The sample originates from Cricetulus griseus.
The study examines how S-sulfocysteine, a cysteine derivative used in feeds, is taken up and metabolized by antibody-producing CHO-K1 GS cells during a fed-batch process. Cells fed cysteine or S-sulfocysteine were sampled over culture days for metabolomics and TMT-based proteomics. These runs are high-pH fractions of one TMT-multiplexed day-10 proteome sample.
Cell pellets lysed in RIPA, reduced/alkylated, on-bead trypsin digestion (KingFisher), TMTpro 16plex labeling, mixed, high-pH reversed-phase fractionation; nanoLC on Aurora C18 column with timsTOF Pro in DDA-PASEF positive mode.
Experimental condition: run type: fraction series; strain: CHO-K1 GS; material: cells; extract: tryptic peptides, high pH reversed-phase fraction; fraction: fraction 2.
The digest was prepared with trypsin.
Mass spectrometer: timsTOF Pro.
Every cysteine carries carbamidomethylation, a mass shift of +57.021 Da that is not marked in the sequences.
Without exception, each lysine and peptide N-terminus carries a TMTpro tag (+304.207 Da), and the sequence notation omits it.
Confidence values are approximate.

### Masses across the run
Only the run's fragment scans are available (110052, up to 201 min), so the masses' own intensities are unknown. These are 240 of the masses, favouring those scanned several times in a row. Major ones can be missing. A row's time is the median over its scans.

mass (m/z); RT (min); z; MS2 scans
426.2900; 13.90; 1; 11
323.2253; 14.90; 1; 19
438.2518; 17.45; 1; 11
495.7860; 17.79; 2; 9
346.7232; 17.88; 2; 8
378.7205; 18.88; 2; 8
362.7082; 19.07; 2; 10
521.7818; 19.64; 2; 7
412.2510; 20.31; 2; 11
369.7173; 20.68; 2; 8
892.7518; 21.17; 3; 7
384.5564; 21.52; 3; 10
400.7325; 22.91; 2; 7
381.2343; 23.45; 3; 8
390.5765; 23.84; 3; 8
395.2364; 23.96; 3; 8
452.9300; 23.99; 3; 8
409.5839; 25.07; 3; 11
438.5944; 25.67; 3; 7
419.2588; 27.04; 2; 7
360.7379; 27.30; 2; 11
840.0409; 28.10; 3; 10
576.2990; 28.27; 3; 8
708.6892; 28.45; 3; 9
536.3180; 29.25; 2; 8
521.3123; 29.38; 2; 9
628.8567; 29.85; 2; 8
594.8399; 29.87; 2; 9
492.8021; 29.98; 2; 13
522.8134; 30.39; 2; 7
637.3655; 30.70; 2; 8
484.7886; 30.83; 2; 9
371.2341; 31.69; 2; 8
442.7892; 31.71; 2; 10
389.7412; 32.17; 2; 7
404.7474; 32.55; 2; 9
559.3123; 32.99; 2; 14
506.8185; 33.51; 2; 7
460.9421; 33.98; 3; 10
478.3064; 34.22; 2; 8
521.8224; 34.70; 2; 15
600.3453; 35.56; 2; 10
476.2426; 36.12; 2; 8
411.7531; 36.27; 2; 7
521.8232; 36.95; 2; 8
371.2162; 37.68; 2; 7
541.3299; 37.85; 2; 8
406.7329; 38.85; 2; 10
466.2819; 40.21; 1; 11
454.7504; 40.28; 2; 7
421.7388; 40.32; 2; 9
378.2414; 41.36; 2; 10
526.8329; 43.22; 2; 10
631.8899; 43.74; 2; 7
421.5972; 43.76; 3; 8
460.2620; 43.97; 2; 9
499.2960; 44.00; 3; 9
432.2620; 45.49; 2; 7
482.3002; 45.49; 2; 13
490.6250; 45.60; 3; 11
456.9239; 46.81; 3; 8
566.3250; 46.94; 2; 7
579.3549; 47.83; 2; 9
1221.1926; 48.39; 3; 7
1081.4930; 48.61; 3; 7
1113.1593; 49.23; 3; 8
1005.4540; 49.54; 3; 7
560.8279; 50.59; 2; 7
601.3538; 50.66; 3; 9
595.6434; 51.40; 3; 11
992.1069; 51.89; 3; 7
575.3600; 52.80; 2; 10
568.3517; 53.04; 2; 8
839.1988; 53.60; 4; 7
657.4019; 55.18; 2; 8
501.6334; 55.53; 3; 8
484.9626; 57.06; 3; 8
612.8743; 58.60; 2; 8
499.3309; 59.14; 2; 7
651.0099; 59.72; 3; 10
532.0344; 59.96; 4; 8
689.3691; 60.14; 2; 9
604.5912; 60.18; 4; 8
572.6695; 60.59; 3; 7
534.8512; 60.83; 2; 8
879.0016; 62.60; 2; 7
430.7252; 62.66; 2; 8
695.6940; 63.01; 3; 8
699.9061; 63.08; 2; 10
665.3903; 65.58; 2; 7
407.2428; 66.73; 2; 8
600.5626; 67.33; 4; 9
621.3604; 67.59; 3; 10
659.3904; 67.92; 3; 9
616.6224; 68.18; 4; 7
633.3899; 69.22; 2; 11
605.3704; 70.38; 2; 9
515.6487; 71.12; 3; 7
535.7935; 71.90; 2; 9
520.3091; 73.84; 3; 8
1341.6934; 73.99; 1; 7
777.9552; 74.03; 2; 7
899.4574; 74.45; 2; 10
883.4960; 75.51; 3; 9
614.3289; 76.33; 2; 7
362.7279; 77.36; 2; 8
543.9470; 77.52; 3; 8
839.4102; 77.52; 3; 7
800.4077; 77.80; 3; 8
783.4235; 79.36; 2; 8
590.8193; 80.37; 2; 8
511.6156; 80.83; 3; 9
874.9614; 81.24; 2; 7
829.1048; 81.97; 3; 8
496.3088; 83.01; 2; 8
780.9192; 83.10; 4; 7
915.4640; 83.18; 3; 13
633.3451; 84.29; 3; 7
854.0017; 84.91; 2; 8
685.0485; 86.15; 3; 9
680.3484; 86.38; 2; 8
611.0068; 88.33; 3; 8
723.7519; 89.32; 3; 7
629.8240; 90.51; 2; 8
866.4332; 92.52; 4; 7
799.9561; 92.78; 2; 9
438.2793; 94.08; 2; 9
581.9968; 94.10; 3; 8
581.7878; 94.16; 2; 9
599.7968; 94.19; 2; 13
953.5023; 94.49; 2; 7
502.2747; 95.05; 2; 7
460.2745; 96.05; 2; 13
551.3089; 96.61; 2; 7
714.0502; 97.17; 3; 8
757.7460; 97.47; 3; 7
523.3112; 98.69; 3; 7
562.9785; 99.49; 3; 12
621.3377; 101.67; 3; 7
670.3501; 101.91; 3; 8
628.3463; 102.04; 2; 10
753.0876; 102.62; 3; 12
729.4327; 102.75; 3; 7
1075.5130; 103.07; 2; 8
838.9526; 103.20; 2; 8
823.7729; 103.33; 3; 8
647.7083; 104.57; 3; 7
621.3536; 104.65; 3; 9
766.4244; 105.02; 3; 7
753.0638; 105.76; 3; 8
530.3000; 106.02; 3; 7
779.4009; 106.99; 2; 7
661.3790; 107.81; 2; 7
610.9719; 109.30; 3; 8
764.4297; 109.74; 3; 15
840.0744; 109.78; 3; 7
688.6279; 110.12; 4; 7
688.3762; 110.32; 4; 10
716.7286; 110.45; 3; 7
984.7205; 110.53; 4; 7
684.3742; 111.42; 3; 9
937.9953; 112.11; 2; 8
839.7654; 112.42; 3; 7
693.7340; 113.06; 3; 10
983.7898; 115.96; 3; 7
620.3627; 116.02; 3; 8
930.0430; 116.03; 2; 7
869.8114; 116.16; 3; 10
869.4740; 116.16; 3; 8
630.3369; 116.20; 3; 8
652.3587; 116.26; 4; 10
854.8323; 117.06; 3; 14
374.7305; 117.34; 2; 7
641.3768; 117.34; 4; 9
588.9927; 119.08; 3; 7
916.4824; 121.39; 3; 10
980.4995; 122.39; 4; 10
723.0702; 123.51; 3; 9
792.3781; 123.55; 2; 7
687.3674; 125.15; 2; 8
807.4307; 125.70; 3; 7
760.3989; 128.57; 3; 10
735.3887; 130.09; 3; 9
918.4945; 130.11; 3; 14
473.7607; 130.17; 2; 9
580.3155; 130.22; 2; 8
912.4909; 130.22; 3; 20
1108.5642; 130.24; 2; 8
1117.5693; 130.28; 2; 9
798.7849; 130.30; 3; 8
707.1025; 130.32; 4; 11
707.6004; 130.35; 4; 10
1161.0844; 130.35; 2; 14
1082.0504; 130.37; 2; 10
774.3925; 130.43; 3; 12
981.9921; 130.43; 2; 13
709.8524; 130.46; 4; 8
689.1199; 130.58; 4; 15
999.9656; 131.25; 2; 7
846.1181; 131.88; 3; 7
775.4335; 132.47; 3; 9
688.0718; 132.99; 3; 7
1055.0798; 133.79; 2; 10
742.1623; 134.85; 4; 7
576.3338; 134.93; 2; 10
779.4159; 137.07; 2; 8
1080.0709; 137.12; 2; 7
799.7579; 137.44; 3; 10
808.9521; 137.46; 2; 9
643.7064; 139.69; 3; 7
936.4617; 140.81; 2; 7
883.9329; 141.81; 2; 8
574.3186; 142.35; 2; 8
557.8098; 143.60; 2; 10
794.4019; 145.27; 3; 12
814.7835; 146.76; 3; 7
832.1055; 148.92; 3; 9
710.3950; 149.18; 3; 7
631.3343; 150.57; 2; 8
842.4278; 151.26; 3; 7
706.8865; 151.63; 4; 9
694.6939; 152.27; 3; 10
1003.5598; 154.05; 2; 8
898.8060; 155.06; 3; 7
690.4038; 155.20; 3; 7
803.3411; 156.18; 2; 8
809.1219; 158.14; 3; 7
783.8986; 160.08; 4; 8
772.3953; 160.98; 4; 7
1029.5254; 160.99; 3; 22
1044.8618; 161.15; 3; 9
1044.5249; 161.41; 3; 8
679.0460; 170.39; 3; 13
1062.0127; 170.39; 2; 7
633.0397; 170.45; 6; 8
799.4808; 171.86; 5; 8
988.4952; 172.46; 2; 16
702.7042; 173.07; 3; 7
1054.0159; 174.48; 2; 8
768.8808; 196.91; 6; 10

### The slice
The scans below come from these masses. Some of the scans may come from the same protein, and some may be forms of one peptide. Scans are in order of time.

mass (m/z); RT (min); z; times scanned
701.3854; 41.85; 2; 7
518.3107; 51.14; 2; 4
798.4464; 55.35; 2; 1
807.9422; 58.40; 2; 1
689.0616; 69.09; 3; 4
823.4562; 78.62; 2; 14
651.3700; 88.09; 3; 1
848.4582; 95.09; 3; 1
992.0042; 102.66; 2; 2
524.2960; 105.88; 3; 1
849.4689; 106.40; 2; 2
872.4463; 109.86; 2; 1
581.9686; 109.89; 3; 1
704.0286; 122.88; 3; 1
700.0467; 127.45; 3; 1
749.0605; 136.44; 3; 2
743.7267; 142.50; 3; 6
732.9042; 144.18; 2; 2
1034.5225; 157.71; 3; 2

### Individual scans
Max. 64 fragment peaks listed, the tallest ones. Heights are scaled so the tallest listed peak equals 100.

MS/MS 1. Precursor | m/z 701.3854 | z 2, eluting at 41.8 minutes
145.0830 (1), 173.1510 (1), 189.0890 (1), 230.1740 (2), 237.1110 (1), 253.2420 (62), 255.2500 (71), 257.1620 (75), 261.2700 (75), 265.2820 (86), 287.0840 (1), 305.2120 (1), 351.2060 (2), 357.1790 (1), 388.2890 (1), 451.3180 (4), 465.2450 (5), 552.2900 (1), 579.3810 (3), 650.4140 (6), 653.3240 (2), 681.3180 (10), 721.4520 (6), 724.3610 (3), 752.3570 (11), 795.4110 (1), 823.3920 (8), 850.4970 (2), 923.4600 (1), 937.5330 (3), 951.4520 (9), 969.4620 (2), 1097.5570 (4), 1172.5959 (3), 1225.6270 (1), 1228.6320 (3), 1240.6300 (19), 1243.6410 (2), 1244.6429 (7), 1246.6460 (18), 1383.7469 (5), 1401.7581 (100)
Ranked matches:
- CSEAAQK [high]
Identified fragments: 305.2120: whole tag; 451.3180: y1; 465.2450: b1; 579.3810: y2; 650.4140: y3; 653.3240: a3; 681.3180: b3; 721.4520: y4; 724.3610: a4; 752.3570: b4; 823.3920: b5; 850.4970: y5; 923.4600: a6; 937.5330: y6; 951.4520: b6; 1401.7581: parent

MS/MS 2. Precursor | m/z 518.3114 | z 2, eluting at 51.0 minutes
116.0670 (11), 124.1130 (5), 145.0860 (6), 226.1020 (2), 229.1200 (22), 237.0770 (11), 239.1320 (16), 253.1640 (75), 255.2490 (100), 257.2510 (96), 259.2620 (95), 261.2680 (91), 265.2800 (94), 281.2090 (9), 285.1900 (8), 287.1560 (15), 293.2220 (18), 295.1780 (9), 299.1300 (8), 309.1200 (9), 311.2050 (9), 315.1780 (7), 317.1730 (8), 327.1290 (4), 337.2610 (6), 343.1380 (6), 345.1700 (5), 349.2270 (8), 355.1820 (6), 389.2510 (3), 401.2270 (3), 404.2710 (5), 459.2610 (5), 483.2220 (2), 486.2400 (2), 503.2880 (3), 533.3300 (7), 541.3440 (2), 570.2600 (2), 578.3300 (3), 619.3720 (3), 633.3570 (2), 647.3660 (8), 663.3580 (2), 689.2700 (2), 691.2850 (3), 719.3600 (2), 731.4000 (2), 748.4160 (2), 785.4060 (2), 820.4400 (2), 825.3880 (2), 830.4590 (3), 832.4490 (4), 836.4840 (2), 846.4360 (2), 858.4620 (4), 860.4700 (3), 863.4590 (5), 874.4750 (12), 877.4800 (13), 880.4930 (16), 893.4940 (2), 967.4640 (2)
Ranked matches: unidentified

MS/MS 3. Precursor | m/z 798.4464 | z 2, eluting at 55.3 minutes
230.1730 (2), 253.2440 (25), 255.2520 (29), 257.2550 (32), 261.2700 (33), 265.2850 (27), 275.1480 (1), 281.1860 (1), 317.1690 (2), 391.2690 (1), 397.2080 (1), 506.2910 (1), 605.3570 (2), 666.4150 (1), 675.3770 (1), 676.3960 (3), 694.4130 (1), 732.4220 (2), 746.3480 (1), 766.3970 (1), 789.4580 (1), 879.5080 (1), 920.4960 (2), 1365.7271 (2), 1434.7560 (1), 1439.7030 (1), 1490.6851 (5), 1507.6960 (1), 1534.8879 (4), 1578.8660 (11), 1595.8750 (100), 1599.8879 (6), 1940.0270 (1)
Ranked matches:
- NSVAPEKEN [moderate]
Identified fragments: 391.2690: a1; 506.2910: b2; 605.3570: b3; 676.3960: b4; 694.4130: y3; 732.4220: b8++; 920.4960: y5

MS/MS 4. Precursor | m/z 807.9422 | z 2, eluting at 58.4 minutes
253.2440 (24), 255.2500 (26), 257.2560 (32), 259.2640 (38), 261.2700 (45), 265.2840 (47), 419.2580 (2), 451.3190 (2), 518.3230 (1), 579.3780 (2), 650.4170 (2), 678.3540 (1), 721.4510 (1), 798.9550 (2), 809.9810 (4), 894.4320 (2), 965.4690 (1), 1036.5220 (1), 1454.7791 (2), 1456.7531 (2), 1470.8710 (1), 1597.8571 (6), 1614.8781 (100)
Against scan 1, this peptide measures about 213.11 Da heavier. Shared peaks include scan 1's y1, y2, y3 and y4. Shifted by that mass: that scan's b1 to 678.3540 (b3 here), b3 to 894.4320 (b5 here), b4 to 965.4690 (b6 here).
Ranked matches:
- NVCSEAAQK [high]
Identified fragments: 419.2580: b1; 451.3190: y1; 518.3230: b2; 579.3780: y2; 650.4170: y3; 678.3540: b3; 721.4510: y4; 894.4320: b5; 965.4690: b6; 1614.8781: parent

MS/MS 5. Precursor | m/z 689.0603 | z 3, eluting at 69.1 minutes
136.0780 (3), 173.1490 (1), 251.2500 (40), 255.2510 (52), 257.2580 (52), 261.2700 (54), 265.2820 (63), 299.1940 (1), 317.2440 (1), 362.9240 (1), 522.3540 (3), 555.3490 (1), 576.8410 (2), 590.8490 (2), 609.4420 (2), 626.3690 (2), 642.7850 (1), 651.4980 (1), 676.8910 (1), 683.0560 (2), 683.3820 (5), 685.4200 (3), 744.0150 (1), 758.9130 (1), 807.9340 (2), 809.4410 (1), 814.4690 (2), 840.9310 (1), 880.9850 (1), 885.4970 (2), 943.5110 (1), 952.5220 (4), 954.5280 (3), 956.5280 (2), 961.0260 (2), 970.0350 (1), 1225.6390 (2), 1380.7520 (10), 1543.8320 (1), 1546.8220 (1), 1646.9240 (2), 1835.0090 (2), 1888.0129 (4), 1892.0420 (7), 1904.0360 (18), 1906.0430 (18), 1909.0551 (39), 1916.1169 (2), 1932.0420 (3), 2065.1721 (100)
Ranked matches:
- NKEEAAEYAK [high]
Identified fragments: 136.0780: Imm-Y; 522.3540: y2; 590.8490: b5++; 626.3690: b6++; 683.0560: parent-H2O+++; 683.3820: parent-NH3+++; 685.4200: y3; 807.9340: b9++; 814.4690: y4; 885.4970: y5; 956.5280: y6; 1380.7520: b7; 1543.8320: b8; 1646.9240: y9; 2065.1721: parent

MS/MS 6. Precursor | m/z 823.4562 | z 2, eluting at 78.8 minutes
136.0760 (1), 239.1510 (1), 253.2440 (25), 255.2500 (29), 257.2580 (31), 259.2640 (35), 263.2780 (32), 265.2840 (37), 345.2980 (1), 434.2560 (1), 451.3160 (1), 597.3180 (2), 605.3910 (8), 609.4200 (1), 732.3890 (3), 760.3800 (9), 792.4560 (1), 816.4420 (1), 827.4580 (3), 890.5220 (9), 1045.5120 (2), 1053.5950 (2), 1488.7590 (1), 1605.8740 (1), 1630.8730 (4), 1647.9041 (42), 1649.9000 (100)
Ranked matches: no confident match

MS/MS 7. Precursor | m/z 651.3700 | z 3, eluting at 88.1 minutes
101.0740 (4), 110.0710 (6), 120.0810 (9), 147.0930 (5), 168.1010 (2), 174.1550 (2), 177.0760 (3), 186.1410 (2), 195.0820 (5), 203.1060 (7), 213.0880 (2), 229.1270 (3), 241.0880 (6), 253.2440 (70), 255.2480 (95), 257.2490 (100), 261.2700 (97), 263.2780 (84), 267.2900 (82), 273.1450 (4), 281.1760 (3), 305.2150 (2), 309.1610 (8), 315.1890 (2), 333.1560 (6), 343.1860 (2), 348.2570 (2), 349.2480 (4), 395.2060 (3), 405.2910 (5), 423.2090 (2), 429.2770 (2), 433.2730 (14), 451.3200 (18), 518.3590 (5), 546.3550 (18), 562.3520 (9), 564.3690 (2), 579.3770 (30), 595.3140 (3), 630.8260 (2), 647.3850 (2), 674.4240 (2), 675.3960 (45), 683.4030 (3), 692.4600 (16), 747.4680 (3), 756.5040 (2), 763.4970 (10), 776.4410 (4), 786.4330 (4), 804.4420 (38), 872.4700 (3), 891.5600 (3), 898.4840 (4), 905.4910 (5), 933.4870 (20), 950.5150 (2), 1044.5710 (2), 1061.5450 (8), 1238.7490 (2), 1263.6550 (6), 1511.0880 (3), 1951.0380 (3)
Ranked matches:
- QLEEEQQALQK [very high]
Identified fragments: 305.2150: whole tag; 433.2730: b1; 451.3200: y1; 518.3590: a2; 546.3550: b2; 562.3520: y2-NH3; 579.3770: y2; 675.3960: b3; 692.4600: y3; 763.4970: y4; 786.4330: b4-H2O; 804.4420: b4; 891.5600: y5; 905.4910: a5; 933.4870: b5; 1061.5450: b6

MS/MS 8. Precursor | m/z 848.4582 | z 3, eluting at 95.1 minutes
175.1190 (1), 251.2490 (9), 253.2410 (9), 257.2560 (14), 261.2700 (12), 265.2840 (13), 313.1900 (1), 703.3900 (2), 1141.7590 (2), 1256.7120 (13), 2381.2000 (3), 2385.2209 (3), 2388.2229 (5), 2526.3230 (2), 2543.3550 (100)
Ranked matches:
- QKEFDPTVTDASLSGPSR [low]
Identified fragments: 175.1190: y1; 1256.7120: b5; 2543.3550: parent

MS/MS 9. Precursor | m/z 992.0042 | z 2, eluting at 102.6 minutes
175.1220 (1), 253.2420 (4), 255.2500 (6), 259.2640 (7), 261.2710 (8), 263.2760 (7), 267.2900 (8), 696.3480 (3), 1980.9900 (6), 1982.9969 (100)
Ranked matches:
- EFDPTVTDASLSGPSR [low]
Identified fragments: 175.1220: y1; 696.3480: b3; 1982.9969: parent

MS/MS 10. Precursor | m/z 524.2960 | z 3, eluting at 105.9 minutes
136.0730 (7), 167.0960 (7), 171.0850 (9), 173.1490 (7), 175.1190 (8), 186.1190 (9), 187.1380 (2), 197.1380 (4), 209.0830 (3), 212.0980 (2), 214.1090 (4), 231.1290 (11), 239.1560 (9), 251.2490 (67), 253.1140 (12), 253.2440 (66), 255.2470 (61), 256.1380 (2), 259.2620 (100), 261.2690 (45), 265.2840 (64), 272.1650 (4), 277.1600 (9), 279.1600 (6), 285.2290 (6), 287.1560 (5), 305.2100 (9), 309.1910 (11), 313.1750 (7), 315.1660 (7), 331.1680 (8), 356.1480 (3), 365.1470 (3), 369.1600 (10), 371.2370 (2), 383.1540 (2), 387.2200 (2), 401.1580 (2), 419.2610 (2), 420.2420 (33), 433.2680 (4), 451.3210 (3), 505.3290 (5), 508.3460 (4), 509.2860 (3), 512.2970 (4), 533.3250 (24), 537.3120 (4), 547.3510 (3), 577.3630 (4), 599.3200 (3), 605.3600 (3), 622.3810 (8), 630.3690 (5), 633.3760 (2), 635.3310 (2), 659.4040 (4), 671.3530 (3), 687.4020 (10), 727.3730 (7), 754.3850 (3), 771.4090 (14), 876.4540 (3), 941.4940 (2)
Ranked matches:
- DIPGLTDTT(-18.01)VPR [very low]
- DIPGLTDT(-18.01)TVPR [very low]
The peaks do not settle the modification site.
Identified fragments (top candidate): 175.1190: y1; 371.2370: y3; 420.2420: b1; 505.3290: a2; 533.3250: b2; 537.3120: y5-H2O; 630.3690: b3; 659.4040: a4; 687.4020: b4; 754.3850: y7-NH3; 771.4090: y7; 941.4940: y9

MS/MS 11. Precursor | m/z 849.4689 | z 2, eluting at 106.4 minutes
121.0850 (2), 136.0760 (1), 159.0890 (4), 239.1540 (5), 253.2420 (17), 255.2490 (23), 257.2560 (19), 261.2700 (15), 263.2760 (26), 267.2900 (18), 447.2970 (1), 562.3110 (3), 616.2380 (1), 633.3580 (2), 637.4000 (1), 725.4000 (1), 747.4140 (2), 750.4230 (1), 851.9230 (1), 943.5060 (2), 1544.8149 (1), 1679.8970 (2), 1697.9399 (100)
Ranked matches:
- AADALGEEWK [moderate]
Identified fragments: 159.0890: Imm-W; 447.2970: b2; 562.3110: b3; 633.3580: b4; 637.4000: y2; 1697.9399: parent

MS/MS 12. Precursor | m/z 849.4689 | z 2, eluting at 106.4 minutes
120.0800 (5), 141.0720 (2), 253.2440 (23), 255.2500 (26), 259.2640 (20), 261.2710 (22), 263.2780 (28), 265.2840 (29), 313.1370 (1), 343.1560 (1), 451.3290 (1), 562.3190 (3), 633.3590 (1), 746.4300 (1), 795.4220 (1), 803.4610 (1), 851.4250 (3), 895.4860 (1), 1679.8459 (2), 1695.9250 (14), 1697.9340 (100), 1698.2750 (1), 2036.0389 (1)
Ranked matches:
- AADALGEEWK [high]
Identified fragments: 562.3190: b3; 633.3590: b4; 746.4300: b5; 803.4610: b6; 895.4860: y4; 1697.9340: parent

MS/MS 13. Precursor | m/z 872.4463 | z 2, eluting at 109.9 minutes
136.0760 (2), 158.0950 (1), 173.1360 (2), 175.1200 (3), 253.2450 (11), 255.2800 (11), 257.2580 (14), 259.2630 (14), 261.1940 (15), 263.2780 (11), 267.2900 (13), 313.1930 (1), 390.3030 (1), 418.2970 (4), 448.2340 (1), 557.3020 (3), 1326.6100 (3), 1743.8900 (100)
Ranked matches:
- LPSSIEYSDLCR [high]
Identified fragments: 136.0760: Imm-Y; 158.0950: y1-NH3; 175.1200: y1; 390.3030: a1; 418.2970: b1; 448.2340: y3; 1326.6100: y11; 1743.8900: parent

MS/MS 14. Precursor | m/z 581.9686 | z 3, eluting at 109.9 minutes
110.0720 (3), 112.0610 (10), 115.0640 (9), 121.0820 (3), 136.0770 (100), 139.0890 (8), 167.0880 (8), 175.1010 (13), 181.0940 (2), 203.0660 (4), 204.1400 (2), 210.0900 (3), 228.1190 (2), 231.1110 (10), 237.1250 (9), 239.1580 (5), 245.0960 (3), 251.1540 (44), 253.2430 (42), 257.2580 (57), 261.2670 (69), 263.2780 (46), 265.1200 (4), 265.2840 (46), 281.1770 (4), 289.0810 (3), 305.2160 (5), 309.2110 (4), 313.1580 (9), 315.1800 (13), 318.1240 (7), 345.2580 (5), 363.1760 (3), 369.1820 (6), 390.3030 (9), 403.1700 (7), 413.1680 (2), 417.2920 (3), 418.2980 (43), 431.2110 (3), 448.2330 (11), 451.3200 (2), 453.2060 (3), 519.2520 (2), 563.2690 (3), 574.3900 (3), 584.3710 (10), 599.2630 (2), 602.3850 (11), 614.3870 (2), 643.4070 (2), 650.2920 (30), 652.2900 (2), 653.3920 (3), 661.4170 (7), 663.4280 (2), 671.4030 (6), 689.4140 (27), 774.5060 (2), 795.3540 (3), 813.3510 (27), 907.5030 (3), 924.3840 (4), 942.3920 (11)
Ranked matches:
- LPSSIEYSDLCR [very high]
Identified fragments: 136.0770: Imm-Y; 305.2160: whole tag; 318.1240: y2-NH3; 390.3030: a1; 418.2980: b1; 431.2110: y3-NH3; 448.2330: y3; 563.2690: y4; 574.3900: a3; 584.3710: b3-H2O; 602.3850: b3; 650.2920: y5; 661.4170: a4; 671.4030: b4-H2O; 689.4140: b4; 795.3540: y6-H2O; 813.3510: y6; 924.3840: y7-H2O; 942.3920: y7

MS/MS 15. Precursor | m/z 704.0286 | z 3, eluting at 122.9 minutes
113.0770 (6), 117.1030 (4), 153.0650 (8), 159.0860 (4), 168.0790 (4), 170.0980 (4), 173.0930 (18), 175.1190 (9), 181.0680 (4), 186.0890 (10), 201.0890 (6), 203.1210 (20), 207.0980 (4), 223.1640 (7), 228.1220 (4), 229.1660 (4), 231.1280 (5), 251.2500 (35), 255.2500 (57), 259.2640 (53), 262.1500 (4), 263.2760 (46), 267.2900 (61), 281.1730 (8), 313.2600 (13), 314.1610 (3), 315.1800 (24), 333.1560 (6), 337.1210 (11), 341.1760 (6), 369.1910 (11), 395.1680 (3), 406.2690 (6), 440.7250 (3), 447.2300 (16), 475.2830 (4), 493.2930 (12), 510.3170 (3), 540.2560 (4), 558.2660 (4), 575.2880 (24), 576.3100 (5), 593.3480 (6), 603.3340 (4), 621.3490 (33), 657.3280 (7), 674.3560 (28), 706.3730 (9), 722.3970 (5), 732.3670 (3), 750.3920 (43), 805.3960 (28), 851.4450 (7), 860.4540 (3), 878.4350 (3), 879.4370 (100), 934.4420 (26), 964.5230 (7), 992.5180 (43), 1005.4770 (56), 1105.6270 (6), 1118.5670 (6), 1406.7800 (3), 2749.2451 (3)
Ranked matches:
- TSQEELIAEMVQGQSR [very high]
Identified fragments: 175.1190: y1; 186.0890: int(QG); 262.1500: y2; 447.2300: y4; 475.2830: b2-H2O; 493.2930: b2; 558.2660: y5-NH3; 575.2880: y5; 603.3340: b3-H2O; 621.3490: b3; 657.3280: y6-NH3; 674.3560: y6; 722.3970: a4; 750.3920: b4; 805.3960: y7; 851.4450: a5; 879.4370: b5; 934.4420: y8; 964.5230: a6; 992.5180: b6; 1005.4770: y9; 1118.5670: y10

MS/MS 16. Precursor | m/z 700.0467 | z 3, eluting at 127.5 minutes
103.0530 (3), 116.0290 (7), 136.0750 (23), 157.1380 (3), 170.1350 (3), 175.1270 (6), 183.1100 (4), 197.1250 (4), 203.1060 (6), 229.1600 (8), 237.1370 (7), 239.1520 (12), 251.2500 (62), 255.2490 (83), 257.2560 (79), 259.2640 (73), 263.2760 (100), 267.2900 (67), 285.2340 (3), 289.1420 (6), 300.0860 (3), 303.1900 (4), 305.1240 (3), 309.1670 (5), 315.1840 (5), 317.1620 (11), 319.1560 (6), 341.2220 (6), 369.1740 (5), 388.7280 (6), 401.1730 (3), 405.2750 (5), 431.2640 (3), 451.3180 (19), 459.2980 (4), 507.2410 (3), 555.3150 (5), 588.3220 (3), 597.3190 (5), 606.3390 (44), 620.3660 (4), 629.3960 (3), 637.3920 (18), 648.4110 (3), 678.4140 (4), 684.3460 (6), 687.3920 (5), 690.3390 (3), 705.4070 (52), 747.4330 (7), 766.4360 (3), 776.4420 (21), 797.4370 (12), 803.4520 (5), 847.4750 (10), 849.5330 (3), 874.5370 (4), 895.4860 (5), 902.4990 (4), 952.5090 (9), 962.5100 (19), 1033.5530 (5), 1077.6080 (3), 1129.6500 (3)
Compared with scan 12, the neutral mass is about 400.20 Da heavier. Recurring here: scan 12's y4. Moved by the same mass: scan 12's b3 to 962.5100 (b7 here), b4 to 1033.5530 (b8 here).
Ranked matches:
- ATEVAADALGEEWK [very high]
Identified fragments: 451.3180: y1; 588.3220: b3-H2O; 606.3390: b3; 620.3660: y2-NH3; 637.3920: y2; 687.3920: b4-H2O; 705.4070: b4; 766.4360: y3; 776.4420: b5; 847.4750: b6; 895.4860: y4; 952.5090: y5; 962.5100: b7; 1033.5530: b8

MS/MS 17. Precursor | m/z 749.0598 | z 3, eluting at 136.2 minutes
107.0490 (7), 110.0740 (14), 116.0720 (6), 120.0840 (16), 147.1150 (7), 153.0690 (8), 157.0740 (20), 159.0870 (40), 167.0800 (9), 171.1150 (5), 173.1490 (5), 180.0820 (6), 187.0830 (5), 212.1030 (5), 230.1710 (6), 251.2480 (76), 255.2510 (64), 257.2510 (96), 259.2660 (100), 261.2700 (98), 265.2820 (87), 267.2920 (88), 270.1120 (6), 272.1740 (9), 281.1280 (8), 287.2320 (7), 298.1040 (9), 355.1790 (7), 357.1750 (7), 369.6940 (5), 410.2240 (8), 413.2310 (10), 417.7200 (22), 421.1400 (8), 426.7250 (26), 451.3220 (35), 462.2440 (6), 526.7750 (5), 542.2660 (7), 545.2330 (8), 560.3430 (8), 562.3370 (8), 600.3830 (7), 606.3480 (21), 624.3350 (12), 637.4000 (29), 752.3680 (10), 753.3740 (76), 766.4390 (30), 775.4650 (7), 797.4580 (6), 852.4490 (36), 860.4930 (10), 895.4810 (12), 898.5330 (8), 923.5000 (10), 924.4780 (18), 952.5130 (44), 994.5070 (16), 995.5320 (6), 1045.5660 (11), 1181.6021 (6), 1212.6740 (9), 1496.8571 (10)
Against scan 16, the neutral mass is about 147.04 Da heavier. The peaks in common include scan 16's y1, y2, y3, y4 and y5. Shifted by that mass: scan 16's b3 to 753.3740 (b4 here), b4 to 852.4490 (b5 here), b5 to 923.5000 (b6 here), b6 to 994.5070 (b7 here).
Ranked matches:
- M(+15.99)ATEVAADALGEEWK [very high]
Identified fragments: 357.1750: int(VAAD); 451.3220: y1; 624.3350: b3; 637.4000: y2; 753.3740: b4; 766.4390: y3; 852.4490: b5; 895.4810: y4; 923.5000: b6; 952.5130: y5; 994.5070: b7

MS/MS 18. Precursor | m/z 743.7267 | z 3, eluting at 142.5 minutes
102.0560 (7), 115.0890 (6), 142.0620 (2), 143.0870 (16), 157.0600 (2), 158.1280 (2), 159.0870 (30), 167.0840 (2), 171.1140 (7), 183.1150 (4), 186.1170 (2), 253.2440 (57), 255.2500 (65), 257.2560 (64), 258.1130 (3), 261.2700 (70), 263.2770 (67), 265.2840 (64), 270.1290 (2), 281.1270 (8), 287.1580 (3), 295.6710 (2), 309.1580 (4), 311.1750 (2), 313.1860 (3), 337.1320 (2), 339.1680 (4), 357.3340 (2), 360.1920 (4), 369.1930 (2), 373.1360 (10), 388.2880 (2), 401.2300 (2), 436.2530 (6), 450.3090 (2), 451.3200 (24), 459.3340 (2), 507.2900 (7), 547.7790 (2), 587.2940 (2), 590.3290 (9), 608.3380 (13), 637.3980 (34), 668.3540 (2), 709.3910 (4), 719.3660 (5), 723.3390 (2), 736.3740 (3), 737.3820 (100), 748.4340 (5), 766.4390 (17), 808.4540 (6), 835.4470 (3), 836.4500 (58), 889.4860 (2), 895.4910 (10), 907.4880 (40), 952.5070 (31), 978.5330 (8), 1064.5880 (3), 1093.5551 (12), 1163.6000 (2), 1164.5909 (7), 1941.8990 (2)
Relative to scan 17, this peptide measures about 16.00 Da lighter. The peaks in common include scan 17's y1, y2, y3, y4 and y5. Shifted by that mass: that scan's b3 to 608.3380, b4 to 737.3820, b5 to 836.4500, b6 to 907.4880.
Ranked matches:
- MATEVAADALGEEWK [very high]
Identified fragments: 102.0560: Imm-E; 171.1140: int(VA); 436.2530: b1; 451.3200: y1; 507.2900: b2; 590.3290: b3-H2O; 608.3380: b3; 637.3980: y2; 709.3910: a4; 719.3660: b4-H2O; 737.3820: b4; 748.4340: y3-H2O; 766.4390: y3; 808.4540: a5; 836.4500: b5; 889.4860: b6-H2O; 895.4910: y4; 907.4880: b6; 952.5070: y5; 978.5330: b7; 1093.5551: b8; 1164.5909: b9

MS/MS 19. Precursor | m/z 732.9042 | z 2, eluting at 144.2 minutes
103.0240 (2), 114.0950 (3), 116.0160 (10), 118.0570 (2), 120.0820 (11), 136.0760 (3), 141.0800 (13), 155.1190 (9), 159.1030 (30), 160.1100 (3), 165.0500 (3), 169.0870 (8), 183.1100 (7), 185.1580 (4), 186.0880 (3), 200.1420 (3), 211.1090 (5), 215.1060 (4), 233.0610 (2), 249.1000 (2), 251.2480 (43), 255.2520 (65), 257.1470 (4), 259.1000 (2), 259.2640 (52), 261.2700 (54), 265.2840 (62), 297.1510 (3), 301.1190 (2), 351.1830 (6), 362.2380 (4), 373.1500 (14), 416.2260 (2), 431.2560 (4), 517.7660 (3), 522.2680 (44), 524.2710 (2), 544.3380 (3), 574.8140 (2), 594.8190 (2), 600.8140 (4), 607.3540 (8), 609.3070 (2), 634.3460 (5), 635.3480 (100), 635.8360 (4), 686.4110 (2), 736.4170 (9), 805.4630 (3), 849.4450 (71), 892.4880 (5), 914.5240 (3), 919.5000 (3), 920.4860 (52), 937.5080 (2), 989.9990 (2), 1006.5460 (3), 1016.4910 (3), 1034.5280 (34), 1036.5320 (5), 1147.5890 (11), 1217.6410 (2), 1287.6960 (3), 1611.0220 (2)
Ranked matches:
- GCIVDANLSVL [very high]
Identified fragments: 362.2380: b1; 522.2680: b2; 607.3540: a3; 635.3480: b3; 849.4450: b5; 892.4880: a6; 920.4860: b6; 1034.5280: b7

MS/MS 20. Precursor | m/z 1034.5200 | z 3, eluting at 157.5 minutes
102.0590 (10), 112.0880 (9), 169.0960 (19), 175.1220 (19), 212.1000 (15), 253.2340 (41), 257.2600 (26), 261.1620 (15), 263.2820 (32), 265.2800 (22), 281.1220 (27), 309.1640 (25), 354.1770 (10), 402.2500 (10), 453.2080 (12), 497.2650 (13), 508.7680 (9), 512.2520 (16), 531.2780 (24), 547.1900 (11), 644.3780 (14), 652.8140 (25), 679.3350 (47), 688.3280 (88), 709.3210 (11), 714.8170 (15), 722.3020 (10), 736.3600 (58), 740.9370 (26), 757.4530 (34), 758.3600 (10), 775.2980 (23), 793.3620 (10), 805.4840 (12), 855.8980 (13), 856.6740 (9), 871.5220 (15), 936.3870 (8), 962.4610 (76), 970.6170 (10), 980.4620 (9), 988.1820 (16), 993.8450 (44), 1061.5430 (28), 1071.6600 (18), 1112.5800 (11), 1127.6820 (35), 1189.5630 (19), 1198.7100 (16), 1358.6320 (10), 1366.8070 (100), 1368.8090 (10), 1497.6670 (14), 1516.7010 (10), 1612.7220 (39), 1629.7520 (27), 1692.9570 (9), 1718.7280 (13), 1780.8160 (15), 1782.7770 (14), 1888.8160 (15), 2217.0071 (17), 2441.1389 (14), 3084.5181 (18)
Ranked matches: unknown

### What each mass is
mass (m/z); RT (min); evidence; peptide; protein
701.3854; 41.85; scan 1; CSEAAQK; heme oxygenase (biliverdin-producing) (A0A061HW86)
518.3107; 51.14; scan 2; no label; -
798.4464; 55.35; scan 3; NSVAPEKEN (uncertain); heme oxygenase (biliverdin-producing) (A0A061HW86), if the peptide is right
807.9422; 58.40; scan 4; NVCSEAAQK; a variant or close relative of heme oxygenase (biliverdin-producing) (A0A061HW86)
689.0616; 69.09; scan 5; NKEEAAEYAK; Rps6
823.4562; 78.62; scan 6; no label; -
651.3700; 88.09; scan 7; QLEEEQQALQK; Talin-1 (G3HN02)
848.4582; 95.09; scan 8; QKEFDPTVTDASLSGPSR (uncertain); Caldesmon 1 (A0A8C2LVJ0), if the peptide is right
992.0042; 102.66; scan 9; EFDPTVTDASLSGPSR (uncertain); Caldesmon 1 (A0A8C2LVJ0), if the peptide is right
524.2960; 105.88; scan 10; DIPGLTDTT(-18.01)VPR (only a guess); Rps6, if the peptide is right
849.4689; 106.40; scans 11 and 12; AADALGEEWK; Rps6
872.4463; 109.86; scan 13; LPSSIEYSDLCR; Ube3c
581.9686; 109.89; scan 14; LPSSIEYSDLCR; Ube3c
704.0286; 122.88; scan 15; TSQEELIAEMVQGQSR; Zc3h14
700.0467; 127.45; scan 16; ATEVAADALGEEWK; Rps6
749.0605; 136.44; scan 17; M(+15.99)ATEVAADALGEEWK; Rps6
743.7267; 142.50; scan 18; MATEVAADALGEEWK; Rps6
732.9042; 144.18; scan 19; GCIVDANLSVL; Rps6
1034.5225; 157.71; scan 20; no label; -

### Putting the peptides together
- Scans 1 and 4: 2 peptides of heme oxygenase (biliverdin-producing) (H671_7g18653, A0A061HW86) or of its close relatives. Scan 3 may belong here too.
- Scans 5, 12, 16, 17, 18 and 19: 5 peptides of 40S ribosomal protein S6 (Rps6, A0A9J7JG50). These scans cover residues 32-46, 99-109 and 202-211 of its 249 residues. Scans 10 and 11 may belong here too.